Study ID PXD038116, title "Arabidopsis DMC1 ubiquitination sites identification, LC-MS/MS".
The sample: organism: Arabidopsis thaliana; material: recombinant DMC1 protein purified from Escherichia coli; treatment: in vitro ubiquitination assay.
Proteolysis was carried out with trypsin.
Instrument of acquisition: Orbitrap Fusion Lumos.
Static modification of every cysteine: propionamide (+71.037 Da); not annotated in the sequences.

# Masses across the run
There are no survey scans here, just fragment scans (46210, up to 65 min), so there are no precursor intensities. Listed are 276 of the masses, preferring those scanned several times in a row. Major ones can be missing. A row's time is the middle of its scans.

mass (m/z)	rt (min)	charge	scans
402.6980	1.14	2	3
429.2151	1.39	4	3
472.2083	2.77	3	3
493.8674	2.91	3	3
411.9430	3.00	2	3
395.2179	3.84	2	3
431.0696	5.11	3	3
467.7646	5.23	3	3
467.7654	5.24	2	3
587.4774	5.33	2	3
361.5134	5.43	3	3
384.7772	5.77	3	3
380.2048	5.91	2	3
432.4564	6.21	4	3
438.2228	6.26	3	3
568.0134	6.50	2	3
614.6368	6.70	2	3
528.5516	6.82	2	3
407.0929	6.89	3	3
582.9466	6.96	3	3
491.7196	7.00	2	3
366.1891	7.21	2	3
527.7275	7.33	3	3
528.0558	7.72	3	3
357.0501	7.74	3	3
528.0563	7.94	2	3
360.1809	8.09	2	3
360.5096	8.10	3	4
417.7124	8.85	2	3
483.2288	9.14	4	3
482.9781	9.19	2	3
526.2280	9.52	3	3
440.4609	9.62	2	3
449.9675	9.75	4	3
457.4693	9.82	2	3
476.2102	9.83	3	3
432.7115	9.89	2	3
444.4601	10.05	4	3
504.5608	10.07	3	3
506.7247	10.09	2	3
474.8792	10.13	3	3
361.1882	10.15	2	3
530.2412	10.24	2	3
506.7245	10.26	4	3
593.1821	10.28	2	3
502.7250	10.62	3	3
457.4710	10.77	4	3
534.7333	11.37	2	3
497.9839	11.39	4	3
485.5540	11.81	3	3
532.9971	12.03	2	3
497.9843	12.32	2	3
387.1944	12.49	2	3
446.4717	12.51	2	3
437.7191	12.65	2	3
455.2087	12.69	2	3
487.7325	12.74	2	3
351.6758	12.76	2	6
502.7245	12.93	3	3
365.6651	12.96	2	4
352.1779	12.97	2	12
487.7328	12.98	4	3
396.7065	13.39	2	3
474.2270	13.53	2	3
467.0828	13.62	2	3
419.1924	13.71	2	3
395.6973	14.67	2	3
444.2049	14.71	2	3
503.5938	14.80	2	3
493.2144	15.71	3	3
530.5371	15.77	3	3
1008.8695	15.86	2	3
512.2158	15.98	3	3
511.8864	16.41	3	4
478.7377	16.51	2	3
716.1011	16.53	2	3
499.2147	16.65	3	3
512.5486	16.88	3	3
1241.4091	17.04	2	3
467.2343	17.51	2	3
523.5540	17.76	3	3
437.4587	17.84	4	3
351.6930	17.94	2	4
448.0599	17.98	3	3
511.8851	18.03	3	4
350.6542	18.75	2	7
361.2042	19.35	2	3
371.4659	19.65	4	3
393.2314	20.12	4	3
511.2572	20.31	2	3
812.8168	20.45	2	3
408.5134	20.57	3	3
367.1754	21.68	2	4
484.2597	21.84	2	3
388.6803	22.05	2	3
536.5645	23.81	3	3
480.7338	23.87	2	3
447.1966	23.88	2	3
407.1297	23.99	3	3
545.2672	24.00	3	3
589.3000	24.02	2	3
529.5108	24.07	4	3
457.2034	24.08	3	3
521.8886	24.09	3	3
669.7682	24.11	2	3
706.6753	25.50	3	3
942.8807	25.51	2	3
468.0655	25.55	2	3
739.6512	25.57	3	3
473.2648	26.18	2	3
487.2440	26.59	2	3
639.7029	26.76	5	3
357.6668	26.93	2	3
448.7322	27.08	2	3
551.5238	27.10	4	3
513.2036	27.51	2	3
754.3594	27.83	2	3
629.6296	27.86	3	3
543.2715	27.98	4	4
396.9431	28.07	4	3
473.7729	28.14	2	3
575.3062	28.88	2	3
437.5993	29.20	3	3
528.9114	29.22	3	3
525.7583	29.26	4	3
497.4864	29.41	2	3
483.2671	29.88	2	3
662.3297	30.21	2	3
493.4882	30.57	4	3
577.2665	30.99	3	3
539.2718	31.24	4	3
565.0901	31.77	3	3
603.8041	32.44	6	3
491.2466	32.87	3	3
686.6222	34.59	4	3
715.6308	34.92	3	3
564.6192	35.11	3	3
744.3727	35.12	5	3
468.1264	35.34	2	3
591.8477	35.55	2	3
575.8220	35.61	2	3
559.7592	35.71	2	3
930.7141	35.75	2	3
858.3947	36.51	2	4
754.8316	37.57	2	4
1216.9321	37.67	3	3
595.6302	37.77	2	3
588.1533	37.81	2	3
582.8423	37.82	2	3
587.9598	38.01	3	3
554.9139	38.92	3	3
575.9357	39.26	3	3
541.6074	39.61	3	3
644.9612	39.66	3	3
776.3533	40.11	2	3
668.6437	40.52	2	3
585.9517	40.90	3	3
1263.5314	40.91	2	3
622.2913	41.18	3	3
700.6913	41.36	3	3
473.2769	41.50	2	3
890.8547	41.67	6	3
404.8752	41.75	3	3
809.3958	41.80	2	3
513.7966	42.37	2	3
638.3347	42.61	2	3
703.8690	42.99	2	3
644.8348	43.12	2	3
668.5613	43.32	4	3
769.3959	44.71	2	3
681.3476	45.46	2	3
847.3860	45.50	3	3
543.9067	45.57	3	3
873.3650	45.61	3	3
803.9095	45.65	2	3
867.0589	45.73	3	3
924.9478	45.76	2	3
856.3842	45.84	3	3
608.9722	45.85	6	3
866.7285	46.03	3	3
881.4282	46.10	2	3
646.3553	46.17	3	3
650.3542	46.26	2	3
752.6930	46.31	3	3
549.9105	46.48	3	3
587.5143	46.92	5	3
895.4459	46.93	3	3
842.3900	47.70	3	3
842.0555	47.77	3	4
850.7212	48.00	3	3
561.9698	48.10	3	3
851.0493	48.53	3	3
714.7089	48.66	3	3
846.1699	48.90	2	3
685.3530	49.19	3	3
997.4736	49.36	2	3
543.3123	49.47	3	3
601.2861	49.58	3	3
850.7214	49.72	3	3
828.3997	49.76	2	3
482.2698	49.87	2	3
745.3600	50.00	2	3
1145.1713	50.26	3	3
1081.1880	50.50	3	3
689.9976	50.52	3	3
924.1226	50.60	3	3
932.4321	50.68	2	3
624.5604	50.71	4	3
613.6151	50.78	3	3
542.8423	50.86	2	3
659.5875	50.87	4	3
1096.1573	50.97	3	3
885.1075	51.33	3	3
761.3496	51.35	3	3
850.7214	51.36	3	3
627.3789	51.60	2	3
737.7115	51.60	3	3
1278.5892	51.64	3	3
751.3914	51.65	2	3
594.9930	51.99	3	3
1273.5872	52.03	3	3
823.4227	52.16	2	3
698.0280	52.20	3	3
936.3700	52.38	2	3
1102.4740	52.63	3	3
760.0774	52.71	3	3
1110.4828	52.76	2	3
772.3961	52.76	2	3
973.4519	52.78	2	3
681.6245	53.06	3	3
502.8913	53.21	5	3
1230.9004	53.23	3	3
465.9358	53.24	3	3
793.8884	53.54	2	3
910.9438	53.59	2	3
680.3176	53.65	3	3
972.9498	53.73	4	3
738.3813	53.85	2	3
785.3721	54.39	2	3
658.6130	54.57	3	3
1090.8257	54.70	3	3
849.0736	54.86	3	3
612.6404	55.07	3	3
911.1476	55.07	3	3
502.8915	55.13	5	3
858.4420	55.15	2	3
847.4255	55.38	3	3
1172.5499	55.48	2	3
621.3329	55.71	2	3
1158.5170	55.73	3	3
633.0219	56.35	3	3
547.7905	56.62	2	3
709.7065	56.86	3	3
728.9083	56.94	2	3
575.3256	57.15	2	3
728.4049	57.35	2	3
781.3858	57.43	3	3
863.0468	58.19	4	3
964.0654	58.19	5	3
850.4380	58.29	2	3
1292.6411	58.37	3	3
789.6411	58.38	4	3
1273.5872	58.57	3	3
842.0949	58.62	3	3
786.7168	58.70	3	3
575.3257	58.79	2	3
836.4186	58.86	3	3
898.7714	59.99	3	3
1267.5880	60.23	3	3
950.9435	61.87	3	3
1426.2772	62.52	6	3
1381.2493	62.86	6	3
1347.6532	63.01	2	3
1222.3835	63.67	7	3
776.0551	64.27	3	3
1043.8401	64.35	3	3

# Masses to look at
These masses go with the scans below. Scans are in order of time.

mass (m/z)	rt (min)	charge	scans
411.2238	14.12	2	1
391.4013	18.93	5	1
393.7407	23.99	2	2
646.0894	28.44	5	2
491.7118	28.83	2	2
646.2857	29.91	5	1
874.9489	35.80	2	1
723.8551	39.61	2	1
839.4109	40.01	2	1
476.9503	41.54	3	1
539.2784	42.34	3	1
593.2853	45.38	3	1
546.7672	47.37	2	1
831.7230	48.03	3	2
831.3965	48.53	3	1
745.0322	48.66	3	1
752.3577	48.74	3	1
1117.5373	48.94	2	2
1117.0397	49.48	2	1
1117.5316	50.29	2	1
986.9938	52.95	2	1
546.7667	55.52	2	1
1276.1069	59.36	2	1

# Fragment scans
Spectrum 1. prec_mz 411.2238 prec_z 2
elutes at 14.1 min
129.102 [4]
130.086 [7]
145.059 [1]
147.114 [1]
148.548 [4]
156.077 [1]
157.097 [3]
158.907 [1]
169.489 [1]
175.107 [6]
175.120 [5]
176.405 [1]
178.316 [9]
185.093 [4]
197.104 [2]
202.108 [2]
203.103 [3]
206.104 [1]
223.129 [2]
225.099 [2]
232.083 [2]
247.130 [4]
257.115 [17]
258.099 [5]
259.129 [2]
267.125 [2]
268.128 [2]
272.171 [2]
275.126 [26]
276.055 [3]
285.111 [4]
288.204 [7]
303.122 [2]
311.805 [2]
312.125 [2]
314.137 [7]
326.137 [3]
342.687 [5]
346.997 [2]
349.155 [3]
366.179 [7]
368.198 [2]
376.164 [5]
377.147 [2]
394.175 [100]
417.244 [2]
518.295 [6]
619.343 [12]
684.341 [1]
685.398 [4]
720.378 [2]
Peak annotations: 288.204 y2; 417.244 y3; 518.295 y4; 619.343 y5; 203.103 b2; 185.093 b2-18; 175.107 a2
Top hit: TTTTERI - 0.90

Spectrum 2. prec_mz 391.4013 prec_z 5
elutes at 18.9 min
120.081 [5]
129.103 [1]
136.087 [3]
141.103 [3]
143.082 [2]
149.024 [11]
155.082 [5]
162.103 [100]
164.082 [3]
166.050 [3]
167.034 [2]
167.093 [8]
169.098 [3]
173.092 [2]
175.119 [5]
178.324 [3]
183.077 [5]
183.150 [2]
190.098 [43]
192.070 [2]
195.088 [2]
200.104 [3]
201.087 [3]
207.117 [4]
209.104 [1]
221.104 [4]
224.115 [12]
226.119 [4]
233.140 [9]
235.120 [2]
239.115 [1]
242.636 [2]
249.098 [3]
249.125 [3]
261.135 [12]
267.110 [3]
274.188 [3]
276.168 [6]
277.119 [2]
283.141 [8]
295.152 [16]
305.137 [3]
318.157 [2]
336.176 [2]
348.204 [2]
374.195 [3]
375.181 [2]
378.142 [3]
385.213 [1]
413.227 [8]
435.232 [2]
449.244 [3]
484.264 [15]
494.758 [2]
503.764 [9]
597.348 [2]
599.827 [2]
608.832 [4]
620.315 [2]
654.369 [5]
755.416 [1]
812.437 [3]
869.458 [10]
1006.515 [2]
Peak annotations: 175.119 y1; 276.168 y2; 413.227 y3; 207.117 y3^2+; 484.264 y4; 242.636 y4^2+; 597.348 y5; 654.369 y6; 755.416 y7; 812.437 y8; 869.458 y9; 435.232 y9^2+; 1006.515 y10; 503.764 y10^2+; 336.176 y10^3+; 608.832 y12^2+; 200.104 b2; 494.758 y10-18^2+; 599.827 y12-18^2+; 183.077 b2-17; 348.204 internal-HPL
Top hit: AQAAEEHPLHGGTGIAHTR - 0.99

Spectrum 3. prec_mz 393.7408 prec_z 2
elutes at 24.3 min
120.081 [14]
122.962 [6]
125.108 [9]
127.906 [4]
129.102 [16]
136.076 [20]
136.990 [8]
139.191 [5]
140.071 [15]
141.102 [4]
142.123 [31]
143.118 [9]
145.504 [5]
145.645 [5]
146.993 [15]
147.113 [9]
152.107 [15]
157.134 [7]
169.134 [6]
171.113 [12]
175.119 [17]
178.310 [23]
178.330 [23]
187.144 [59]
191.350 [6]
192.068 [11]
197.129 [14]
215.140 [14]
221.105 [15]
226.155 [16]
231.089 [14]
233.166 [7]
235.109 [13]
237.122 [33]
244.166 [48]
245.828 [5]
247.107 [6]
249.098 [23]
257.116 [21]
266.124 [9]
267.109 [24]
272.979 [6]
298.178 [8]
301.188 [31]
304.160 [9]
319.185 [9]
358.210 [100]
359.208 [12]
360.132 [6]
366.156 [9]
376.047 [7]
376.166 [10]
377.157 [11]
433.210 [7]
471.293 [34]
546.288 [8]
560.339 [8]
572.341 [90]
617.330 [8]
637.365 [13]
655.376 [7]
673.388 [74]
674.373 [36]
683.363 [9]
Peak annotations: 147.113 y1; 244.166 y2; 301.188 y3; 358.210 y4; 471.293 y5; 572.341 y6; 673.388 y7; 215.140 b2; 129.102 y1-18; 226.155 y2-18; 655.376 y7-18; 197.129 b2-18; 298.178 b3-18; 187.144 a2; 143.118 internal-IG-28; 171.113 internal-IG
Top hit: LTTIGGPK - 0.99

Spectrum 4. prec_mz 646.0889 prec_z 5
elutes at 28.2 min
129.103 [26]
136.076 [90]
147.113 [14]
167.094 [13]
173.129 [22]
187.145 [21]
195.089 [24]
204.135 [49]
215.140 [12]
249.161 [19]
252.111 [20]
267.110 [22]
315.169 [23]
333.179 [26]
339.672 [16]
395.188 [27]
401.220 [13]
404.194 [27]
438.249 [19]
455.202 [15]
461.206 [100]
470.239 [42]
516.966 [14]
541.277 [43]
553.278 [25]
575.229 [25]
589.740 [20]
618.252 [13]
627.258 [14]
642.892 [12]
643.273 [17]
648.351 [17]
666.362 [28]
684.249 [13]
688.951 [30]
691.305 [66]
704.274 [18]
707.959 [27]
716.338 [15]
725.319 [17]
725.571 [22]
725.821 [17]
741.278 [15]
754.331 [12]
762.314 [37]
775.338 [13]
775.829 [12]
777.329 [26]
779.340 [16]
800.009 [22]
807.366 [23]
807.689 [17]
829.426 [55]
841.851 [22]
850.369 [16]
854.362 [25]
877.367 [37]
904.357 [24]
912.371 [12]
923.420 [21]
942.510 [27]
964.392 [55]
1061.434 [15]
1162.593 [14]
Peak annotations: 147.113 y1; 204.135 y2; 333.179 y3; 167.094 y3^2+; 470.239 y4; 541.277 y5; 339.672 y6^2+; 404.194 y7^2+; 691.305 y11^2+; 461.206 y11^3+; 777.329 y13^2+; 841.851 y14^2+; 877.367 y15^2+; 964.392 y16^2+; 688.951 y17^3+; 1061.434 y18^2+; 707.959 y18^3+; 762.314 y19^3+; 800.009 y20^3+; 854.362 y21^3+; 215.140 b2; 553.278 b5; 666.362 b6; 829.426 b7; 942.510 b8; 1162.593 b10; 923.420 b16^2+; 850.369 b21^3+; 129.103 y1-18; 315.169 y3-18; 395.188 y7-18^2+; 648.351 b6-18; 187.145 a2; 807.366 precursor^4+; 195.089 internal-GH; 252.111 internal-NH; 267.110 internal-EH; 575.229 internal-DCRE; 136.076 imm. Y
Top hit: LTNHSLYLYGHCAEGDCREDEHAHEGK - 0.99

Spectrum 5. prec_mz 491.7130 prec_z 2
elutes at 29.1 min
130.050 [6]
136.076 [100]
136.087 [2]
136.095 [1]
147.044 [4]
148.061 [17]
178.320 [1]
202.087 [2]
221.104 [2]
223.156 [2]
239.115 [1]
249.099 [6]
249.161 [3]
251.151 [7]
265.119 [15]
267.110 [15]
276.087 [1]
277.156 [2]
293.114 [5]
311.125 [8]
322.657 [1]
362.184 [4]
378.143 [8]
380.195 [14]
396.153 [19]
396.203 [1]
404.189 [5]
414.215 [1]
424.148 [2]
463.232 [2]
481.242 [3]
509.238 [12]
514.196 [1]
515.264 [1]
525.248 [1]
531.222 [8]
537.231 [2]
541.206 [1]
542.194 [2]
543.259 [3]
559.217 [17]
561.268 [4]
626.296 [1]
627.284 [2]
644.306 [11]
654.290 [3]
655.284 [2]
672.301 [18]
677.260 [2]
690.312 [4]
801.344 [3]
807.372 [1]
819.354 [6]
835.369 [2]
Peak annotations: 148.061 y1; 311.125 y2; 561.268 y4; 690.312 y5; 819.354 y6; 293.114 b2; 559.217 b4; 672.301 b5; 835.369 b6; 130.050 y1-18; 543.259 y4-18; 801.344 y6-18; 541.206 b4-18; 654.290 b5-18; 265.119 a2; 531.222 a4; 644.306 a5; 807.372 a6; 223.156 internal-HL-28; 239.115 internal-EH-28; 249.099 internal-EH-18; 249.161 internal-LY-28; 251.151 internal-HL; 267.110 internal-EH; 277.156 internal-LY; 362.184 internal-EHL-18; 378.143 internal-EEH-18; 380.195 internal-EHL; 396.153 internal-EEH; 414.215 internal-HLY; 509.238 internal-EEHL; 136.076 imm. Y
Top hit: YEEHLYE - 0.99

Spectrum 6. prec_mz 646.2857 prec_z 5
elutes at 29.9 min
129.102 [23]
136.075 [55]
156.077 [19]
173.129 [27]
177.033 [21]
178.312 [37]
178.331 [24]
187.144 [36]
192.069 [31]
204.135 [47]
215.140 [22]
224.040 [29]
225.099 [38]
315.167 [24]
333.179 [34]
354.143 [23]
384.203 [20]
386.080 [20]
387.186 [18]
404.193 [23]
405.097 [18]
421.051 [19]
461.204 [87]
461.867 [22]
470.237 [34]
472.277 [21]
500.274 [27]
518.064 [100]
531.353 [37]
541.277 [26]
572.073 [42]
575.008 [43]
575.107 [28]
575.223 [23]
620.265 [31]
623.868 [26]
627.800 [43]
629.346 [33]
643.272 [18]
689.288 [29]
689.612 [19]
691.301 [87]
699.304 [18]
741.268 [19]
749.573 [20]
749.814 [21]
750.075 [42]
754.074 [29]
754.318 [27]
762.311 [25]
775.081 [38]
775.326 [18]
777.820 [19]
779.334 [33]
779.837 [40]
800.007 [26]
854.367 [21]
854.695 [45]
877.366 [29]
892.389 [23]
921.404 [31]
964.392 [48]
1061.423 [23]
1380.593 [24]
Relative to scan 4, the neutral mass is about 0.98 Da heavier. The peaks in common include scan 4's y11^2+, y11^3+, y15^2+, y16^2+, y18^2+, y19^3+, y20^3+ and y21^3+.
Peak annotations: 204.135 y2; 333.179 y3; 470.237 y4; 541.277 y5; 404.193 y7^2+; 691.301 y11^2+; 461.204 y11^3+; 877.366 y15^2+; 964.392 y16^2+; 1061.423 y18^2+; 762.311 y19^3+; 800.007 y20^3+; 854.367 y21^3+; 215.140 b2; 129.102 y1-18; 315.167 y3-18; 187.144 a2; 354.143 internal-TN[+0.9840]H; 575.223 internal-DCRE; 136.075 imm. Y; 854.695 y21^3+ 13C
Top hit: LTN[+0.9840]HSLYLYGHCAEGDCREDEHAHEGK - 0.85; alternatively something unlisted - 0.15

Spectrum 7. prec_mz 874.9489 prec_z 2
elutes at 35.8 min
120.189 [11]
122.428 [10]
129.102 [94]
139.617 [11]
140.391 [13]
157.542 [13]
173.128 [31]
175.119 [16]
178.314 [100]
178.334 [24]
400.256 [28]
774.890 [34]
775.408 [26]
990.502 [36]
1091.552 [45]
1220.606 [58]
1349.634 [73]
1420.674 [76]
Peak annotations: 175.119 y1; 775.408 y6; 990.502 y8; 1091.552 y9; 1220.606 y10; 1349.634 y11; 1420.674 y12; 774.890 y13^2+; 400.256 b4; 173.128 a2
Top hit: SLKAEETSQMQLVER - 0.99

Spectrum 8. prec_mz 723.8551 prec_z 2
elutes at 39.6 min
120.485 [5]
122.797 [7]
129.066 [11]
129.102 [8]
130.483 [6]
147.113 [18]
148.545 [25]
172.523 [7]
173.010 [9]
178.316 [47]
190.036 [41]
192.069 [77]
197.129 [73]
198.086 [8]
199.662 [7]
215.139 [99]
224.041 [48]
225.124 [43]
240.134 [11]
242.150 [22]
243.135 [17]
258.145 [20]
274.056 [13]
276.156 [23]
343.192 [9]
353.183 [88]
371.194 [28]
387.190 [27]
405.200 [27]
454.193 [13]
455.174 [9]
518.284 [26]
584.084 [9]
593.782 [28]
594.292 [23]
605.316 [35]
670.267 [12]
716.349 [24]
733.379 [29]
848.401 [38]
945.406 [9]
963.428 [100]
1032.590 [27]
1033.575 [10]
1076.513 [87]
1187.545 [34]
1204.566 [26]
Peak annotations: 147.113 y1; 276.156 y2; 405.200 y3; 518.284 y4; 605.316 y5; 733.379 y6; 848.401 y7; 963.428 y8; 1076.513 y9; 1204.566 y10; 243.135 b2; 371.194 b3; 129.102 y1-18; 258.145 y2-18; 387.190 y3-18; 716.349 y6-17; 1187.545 y10-17; 593.782 y10-18^2+; 225.124 b2-18; 353.183 b3-18; 215.139 a2; 242.150 internal-IQ
Top hit: EIQLDDQSLEEK - 0.99

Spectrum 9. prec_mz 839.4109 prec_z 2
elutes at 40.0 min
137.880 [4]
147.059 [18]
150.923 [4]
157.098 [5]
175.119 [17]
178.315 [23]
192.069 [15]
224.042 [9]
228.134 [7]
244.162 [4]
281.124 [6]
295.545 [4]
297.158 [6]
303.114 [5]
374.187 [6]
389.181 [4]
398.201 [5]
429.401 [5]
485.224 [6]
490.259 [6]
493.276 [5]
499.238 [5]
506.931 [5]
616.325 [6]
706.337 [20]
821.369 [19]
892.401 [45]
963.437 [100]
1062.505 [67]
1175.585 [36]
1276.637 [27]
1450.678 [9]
Peak annotations: 175.119 y1; 490.259 y4; 706.337 y6; 821.369 y7; 892.401 y8; 963.437 y9; 1062.505 y10; 1175.585 y11; 1276.637 y12; 1450.678 y13; 157.098 b2; 228.134 b3; 303.114 internal-GAC
Top hit: VGACTLVAADSETVDR - 0.99

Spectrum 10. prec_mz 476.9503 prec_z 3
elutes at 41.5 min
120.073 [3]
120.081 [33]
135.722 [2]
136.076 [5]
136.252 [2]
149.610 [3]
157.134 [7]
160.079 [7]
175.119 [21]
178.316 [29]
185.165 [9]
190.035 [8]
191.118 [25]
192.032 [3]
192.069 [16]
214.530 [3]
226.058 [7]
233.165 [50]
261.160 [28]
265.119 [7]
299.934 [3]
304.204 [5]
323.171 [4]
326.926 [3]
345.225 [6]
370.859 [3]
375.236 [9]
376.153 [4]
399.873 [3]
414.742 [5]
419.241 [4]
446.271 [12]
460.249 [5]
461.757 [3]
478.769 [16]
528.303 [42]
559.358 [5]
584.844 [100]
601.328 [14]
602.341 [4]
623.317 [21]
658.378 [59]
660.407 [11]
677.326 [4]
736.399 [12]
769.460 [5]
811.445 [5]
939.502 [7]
Peak annotations: 175.119 y1; 375.236 y3; 601.328 y5; 414.742 y7^2+; 478.769 y8^2+; 528.303 y9^2+; 584.844 y10^2+; 658.378 y11^2+; 261.160 b2; 811.445 y7-17; 939.502 y8-17; 233.165 a2; 120.081 imm. F
Top hit: LFIVQARPETVR - 0.99

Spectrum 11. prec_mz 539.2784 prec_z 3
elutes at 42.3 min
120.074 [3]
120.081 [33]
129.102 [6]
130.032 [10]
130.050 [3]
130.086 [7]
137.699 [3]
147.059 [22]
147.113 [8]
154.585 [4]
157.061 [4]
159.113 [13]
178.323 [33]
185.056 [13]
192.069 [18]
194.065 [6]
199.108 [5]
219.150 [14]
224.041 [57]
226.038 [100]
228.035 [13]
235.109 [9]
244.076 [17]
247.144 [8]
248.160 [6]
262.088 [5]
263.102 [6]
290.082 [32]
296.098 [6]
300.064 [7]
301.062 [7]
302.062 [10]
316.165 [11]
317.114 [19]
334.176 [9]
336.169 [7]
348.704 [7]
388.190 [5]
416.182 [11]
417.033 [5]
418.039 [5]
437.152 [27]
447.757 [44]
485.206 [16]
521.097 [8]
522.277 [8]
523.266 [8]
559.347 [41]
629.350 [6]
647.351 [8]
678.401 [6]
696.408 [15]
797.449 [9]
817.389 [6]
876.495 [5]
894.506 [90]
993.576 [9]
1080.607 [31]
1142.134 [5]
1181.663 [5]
Peak annotations: 147.113 y1; 248.160 y2; 559.347 y5; 696.408 y6; 348.704 y6^2+; 797.449 y7; 894.506 y8; 447.757 y8^2+; 993.576 y9; 1080.607 y10; 290.082 b2; 437.152 b3; 129.102 y1-18; 130.086 y1-17; 678.401 y6-18; 876.495 y8-18; 147.059 a1; 262.088 a2; 199.108 internal-PT; 219.150 internal-FV-28; 235.109 internal-DF-28; 247.144 internal-FV; 263.102 internal-DF; 316.165 internal-FVS-18; 334.176 internal-FVS; 336.169 internal-PTH; 647.351 internal-PTHPTI; 120.081 imm. F
Top hit: CDFVSVPTHPTITK - 0.99

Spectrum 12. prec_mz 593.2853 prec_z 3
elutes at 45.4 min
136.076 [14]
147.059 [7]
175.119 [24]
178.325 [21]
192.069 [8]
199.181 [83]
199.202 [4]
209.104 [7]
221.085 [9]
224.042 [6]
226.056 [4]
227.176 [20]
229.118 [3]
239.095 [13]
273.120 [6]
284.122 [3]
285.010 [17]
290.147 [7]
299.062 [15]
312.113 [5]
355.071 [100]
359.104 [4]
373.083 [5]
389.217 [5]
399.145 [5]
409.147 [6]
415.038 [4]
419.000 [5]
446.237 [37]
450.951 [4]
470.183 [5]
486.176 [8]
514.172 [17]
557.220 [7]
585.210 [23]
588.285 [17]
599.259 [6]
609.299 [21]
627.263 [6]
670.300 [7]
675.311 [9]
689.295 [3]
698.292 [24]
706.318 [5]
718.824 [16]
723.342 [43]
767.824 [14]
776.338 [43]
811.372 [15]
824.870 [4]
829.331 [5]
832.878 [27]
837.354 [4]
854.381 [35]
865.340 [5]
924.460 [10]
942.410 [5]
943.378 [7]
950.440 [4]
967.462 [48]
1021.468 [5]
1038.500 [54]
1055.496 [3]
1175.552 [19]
Peak annotations: 175.119 y1; 290.147 y2; 389.217 y3; 446.237 y4; 609.299 y5; 723.342 y6; 854.381 y7; 967.462 y8; 1038.500 y9; 1175.552 y10; 588.285 y10^2+; 675.311 y11^2+; 718.824 y12^2+; 776.338 y13^2+; 832.878 y14^2+; 227.176 b2; 811.372 b7; 924.460 b8; 1055.496 b9; 273.120 y2-17; 706.318 y6-17; 837.354 y7-17; 950.440 y8-17; 1021.468 y9-17; 767.824 y13-17^2+; 199.181 a2; 209.104 internal-HA; 229.118 internal-LD; 312.113 internal-CH; 399.145 internal-SCH; 470.183 internal-SCHA; 514.172 internal-DSCH; 136.076 imm. Y
Top hit: LLDSCHALMNYGVDR - 0.99

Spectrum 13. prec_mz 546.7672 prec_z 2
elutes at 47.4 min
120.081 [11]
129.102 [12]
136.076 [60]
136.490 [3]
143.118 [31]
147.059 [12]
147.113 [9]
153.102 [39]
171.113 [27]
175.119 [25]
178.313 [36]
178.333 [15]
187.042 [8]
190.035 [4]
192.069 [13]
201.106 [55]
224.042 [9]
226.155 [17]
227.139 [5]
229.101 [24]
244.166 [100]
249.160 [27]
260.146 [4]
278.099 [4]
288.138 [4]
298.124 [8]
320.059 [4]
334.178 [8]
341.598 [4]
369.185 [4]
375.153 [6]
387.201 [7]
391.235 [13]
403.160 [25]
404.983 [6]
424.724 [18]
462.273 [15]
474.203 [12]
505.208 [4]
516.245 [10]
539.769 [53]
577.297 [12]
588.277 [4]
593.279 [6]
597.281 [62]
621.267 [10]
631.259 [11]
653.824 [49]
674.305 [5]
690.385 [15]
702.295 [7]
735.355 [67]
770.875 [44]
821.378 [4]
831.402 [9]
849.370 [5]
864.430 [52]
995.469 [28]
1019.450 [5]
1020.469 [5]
Peak annotations: 147.113 y1; 244.166 y2; 391.235 y3; 462.273 y4; 577.297 y5; 690.385 y6; 864.430 y7; 995.469 y8; 229.101 b2; 631.259 b5; 702.295 b6; 849.370 b7; 129.102 y1-18; 226.155 y2-18; 227.139 y2-17; 201.106 a2; 375.153 a3; 674.305 a6; 474.203 internal-CLDA; 120.081 imm. F
Top hit: PMCLDAFPK - 0.99

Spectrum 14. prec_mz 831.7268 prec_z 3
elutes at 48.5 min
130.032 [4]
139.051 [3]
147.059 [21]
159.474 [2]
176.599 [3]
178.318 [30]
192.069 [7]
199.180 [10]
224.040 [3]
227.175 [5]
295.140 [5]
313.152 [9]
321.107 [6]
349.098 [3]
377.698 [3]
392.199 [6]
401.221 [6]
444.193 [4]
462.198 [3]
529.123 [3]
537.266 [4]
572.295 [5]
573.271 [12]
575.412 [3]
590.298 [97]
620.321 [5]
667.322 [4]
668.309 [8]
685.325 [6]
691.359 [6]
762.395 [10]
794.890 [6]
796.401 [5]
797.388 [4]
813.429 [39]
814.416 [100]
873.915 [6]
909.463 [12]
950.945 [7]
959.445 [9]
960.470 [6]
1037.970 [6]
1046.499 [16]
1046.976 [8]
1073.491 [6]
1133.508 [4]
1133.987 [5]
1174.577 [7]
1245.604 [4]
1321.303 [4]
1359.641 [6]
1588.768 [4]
Peak annotations: 620.321 y5; 691.359 y6; 762.395 y7; 909.463 y8; 1046.499 y9; 1174.577 y10; 1245.604 y11; 1359.641 y12; 1588.768 y15; 794.890 y15^2+; 873.915 y17^2+; 959.445 y19^2+; 227.175 b2; 401.221 b3; 1133.508 b11; 950.945 y19-17^2+; 1037.970 y20-17^2+; 199.180 a2
Top hit: ILCCGNGTSAANAQHFAASMINR picked at isotope +1 - 0.85; alternatively ILCCGN[+0.9840]GTSAANAQHFAASMINR - 0.15
The 1 Da shift has two readings: isotope or deamidation.

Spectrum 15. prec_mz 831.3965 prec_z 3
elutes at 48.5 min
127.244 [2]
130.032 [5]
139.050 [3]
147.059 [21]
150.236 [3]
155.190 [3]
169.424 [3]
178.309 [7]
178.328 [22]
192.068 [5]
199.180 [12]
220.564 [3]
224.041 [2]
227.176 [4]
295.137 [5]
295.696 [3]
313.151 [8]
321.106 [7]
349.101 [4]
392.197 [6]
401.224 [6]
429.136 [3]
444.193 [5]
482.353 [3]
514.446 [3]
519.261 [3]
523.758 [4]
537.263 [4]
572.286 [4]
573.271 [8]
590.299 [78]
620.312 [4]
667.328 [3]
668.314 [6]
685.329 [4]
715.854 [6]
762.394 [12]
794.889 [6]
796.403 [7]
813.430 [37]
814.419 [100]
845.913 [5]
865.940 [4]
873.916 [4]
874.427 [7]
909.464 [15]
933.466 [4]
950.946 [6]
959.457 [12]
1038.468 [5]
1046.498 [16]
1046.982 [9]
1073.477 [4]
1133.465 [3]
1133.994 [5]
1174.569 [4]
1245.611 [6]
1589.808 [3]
Peak annotations: 620.312 y5; 762.394 y7; 909.464 y8; 523.758 y9^2+; 1174.569 y10; 1245.611 y11; 715.854 y13^2+; 794.889 y15^2+; 873.916 y17^2+; 959.457 y19^2+; 227.176 b2; 401.224 b3; 950.946 y19-17^2+; 199.180 a2
Top hit: ILCCGNGTSAANAQHFAASMINR - 0.99

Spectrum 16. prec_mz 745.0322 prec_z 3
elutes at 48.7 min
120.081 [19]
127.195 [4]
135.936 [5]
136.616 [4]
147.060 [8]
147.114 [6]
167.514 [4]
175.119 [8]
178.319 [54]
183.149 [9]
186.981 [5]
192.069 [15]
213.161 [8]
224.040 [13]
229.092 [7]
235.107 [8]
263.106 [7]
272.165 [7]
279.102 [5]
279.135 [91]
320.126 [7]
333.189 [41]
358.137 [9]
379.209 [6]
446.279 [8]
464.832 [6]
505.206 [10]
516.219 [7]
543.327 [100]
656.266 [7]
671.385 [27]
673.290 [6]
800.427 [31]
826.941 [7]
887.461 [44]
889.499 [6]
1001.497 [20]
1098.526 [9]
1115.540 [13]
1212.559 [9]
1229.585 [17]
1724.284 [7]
Peak annotations: 175.119 y1; 333.189 y3; 446.279 y4; 543.327 y5; 272.165 y5^2+; 671.385 y6; 800.427 y7; 887.461 y8; 1001.497 y9; 1115.540 y10; 1229.585 y11; 263.106 b2; 320.126 b3; 505.206 b5; 1098.526 y10-17; 1212.559 y11-17; 235.107 a2; 213.161 internal-VL; 229.092 internal-NN; 358.137 internal-DGNA; 120.081 imm. F
Top hit: FDGNACVLLNNNSEQPIGTR - 0.99

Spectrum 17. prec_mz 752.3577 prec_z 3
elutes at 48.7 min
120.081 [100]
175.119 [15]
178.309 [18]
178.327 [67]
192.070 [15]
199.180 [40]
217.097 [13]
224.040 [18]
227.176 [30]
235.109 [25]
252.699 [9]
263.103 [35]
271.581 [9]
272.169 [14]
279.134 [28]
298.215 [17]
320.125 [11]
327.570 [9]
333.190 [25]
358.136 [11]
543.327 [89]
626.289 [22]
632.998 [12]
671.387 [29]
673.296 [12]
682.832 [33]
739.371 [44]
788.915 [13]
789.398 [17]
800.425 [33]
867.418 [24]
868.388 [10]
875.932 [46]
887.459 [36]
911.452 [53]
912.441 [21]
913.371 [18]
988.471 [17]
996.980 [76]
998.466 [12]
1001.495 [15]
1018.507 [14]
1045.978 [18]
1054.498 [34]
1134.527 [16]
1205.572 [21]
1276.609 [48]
Peak annotations: -
Top hit: none found

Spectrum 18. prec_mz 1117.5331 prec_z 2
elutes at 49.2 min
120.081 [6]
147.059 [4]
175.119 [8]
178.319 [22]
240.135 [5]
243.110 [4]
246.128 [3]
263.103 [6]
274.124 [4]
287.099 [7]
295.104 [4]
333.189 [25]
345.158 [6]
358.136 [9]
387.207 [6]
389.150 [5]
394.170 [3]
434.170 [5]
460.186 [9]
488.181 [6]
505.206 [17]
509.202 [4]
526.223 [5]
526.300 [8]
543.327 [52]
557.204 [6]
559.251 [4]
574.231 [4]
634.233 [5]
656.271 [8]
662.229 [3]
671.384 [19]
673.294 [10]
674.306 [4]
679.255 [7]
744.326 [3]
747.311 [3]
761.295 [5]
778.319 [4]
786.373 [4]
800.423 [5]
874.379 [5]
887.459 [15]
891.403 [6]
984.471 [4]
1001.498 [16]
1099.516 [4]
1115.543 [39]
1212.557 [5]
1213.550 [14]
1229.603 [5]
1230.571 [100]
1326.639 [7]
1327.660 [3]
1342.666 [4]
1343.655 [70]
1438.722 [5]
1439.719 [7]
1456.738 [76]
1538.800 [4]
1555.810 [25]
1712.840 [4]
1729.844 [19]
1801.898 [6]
Compared with scan 16, this peptide measures about 0.98 Da heavier. Shared peaks include that scan's y1, y3, y5, y6, y7, y8, y9 and y10. Moved by the same mass: that scan's y11 to 1230.571.
Peak annotations: 175.119 y1; 333.189 y3; 543.327 y5; 671.384 y6; 800.423 y7; 887.459 y8; 1001.498 y9; 1115.543 y10; 1230.571 y11; 1343.655 y12; 1456.738 y13; 1555.810 y14; 1729.844 y15; 263.103 b2; 434.170 b4; 505.206 b5; 679.255 b6; 778.319 b7; 891.403 b8; 526.300 y5-17; 984.471 y9-17; 1212.557 y11-18; 1213.550 y11-17; 1326.639 y12-17; 1438.722 y13-18; 1439.719 y13-17; 1538.800 y14-17; 1712.840 y15-17; 488.181 b5-17; 662.229 b6-17; 761.295 b7-17; 874.379 b8-17; 243.110 internal-GNA; 246.128 internal-CV-28; 274.124 internal-CV; 287.099 internal-DGN; 345.158 internal-ACV; 358.136 internal-DGNA; 387.207 internal-CVL; 120.081 imm. F
Top hit: FDGNACVLLN[+0.9840]NNSEQPIGTR - 0.95; alternatively FDGNACVLLNN[+0.9840]NSEQPIGTR - 0.05
The site of the modification is ambiguous.

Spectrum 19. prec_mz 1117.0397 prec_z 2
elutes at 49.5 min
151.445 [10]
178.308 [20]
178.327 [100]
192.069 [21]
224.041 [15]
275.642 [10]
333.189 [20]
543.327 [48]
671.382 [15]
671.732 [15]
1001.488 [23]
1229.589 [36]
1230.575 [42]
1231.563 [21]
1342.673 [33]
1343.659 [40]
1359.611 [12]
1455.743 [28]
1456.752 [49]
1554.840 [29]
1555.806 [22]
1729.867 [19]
Same neutral mass as scan 16, in a different charge state. Recurring here: that scan's y3, y5, y6, y9 and y11.
Peak annotations: 333.189 y3; 543.327 y5; 671.382 y6; 1001.488 y9; 1229.589 y11; 1342.673 y12; 1455.743 y13; 1554.840 y14; 1456.752 y13 13C
Top hit: FDGNACVLLNNNSEQPIGTR - 0.90

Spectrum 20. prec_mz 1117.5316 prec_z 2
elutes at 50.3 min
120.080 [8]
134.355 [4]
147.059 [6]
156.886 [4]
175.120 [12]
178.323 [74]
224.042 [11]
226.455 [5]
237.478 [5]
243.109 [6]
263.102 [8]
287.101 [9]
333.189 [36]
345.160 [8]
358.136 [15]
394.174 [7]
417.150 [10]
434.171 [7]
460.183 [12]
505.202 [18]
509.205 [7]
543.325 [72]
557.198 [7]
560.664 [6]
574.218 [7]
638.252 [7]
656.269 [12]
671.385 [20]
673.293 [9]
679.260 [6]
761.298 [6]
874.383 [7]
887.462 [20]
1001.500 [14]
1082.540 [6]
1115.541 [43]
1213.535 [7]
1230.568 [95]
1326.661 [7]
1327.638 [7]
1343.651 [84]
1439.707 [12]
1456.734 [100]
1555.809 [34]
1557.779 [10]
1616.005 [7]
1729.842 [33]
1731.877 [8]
The same precursor as scan 18. Recurring here: scan 18's y8, y9, y10, y11, y12, y13, y14 and y15.
Peak annotations: 175.120 y1; 333.189 y3; 543.325 y5; 671.385 y6; 887.462 y8; 1001.500 y9; 1115.541 y10; 1230.568 y11; 1343.651 y12; 1456.734 y13; 1555.809 y14; 1729.842 y15; 263.102 b2; 434.171 b4; 505.202 b5; 679.260 b6; 1213.535 y11-17; 1439.707 y13-17; 761.298 b7-17; 874.383 b8-17; 243.109 internal-GNA; 287.101 internal-DGN; 345.160 internal-ACV; 358.136 internal-DGNA; 120.080 imm. F
Top hit: FDGNACVLLN[+0.9840]NNSEQPIGTR - 0.98

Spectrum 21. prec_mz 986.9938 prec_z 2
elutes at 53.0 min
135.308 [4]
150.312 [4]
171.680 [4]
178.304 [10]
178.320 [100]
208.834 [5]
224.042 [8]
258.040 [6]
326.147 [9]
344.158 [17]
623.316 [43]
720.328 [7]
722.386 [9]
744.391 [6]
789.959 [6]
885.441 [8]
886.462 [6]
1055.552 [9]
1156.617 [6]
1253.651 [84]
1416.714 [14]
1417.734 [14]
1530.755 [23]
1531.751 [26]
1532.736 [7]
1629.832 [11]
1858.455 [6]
Peak annotations: 623.316 y5; 722.386 y6; 885.441 y7; 1055.552 y9; 1156.617 y10; 1253.651 y11; 1416.714 y12; 1530.755 y13; 1629.832 y14; 344.158 b3; 720.328 b6; 326.147 b3-18; 1531.751 y13 13C
Top hit: NTQVNYPTGLYVPYSTR - 0.99

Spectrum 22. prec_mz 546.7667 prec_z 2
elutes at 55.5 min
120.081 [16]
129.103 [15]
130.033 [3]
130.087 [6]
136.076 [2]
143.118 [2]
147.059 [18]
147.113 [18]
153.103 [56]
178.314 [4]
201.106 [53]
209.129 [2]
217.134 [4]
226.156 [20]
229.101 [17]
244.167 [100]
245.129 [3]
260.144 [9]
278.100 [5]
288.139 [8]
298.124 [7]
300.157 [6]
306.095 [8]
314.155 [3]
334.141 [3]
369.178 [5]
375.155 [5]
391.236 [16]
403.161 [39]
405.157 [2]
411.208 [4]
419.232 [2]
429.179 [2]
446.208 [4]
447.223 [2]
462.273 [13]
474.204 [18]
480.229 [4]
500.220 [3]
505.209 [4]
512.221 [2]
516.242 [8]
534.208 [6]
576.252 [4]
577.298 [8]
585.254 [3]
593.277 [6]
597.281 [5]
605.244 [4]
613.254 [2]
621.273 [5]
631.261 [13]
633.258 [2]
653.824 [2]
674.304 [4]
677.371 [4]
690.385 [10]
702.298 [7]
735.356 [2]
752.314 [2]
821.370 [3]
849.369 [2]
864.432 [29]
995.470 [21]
Same precursor as scan 13, but 8 min later. The peaks in common include scan 13's y1, y2, y3, y4, y5, y6, y7 and y8.
Peak annotations: 147.113 y1; 244.167 y2; 391.236 y3; 462.273 y4; 577.298 y5; 690.385 y6; 864.432 y7; 995.470 y8; 229.101 b2; 631.261 b5; 702.298 b6; 849.369 b7; 129.103 y1-18; 130.087 y1-17; 226.156 y2-18; 613.254 b5-18; 201.106 a2; 375.155 a3; 674.304 a6; 821.370 a7; 217.134 internal-FP-28; 245.129 internal-FP; 260.144 internal-CL-28; 278.100 internal-MC-28; 288.139 internal-CL; 300.157 internal-LDA; 306.095 internal-MC; 334.141 internal-DAF; 447.223 internal-LDAF; 474.204 internal-CLDA; 534.208 internal-MCLD; 120.081 imm. F
Top hit: PMCLDAFPK - 0.99

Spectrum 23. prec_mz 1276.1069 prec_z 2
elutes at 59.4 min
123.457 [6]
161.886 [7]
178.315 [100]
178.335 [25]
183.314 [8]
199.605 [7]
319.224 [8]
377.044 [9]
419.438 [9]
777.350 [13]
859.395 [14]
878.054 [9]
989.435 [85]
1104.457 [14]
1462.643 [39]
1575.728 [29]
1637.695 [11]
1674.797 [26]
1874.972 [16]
Peak annotations: 777.350 y6; 989.435 y8; 1104.457 y9; 1462.643 y13; 1575.728 y14; 1674.797 y15; 859.395 b9-18
Top hit: AFASDNATVVIGTSLDPDMNDELR - 0.90

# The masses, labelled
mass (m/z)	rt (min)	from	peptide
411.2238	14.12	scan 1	TTTTERI
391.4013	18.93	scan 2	AQAAEEHPLHGGTGIAHTR
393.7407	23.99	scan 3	LTTIGGPK
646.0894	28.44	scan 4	LTNHSLYLYGHCAEGDCREDEHAHEGK
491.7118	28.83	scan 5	YEEHLYE
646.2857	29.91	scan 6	LTN[+0.9840]HSLYLYGHCAEGDCREDEHAHEGK
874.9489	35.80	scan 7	SLKAEETSQMQLVER
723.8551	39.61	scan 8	EIQLDDQSLEEK
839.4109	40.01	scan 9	VGACTLVAADSETVDR
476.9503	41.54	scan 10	LFIVQARPETVR
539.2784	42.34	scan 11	CDFVSVPTHPTITK
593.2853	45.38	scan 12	LLDSCHALMNYGVDR
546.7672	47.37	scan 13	PMCLDAFPK
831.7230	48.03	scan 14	ILCCGNGTSAANAQHFAASMINR picked at isotope +1
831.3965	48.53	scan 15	ILCCGNGTSAANAQHFAASMINR
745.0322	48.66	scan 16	FDGNACVLLNNNSEQPIGTR
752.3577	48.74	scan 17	no label
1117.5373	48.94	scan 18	FDGNACVLLN[+0.9840]NNSEQPIGTR (site uncertain)
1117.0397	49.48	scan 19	FDGNACVLLNNNSEQPIGTR
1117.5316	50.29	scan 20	FDGNACVLLN[+0.9840]NNSEQPIGTR
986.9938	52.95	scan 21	NTQVNYPTGLYVPYSTR
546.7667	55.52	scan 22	PMCLDAFPK
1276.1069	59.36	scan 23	AFASDNATVVIGTSLDPDMNDELR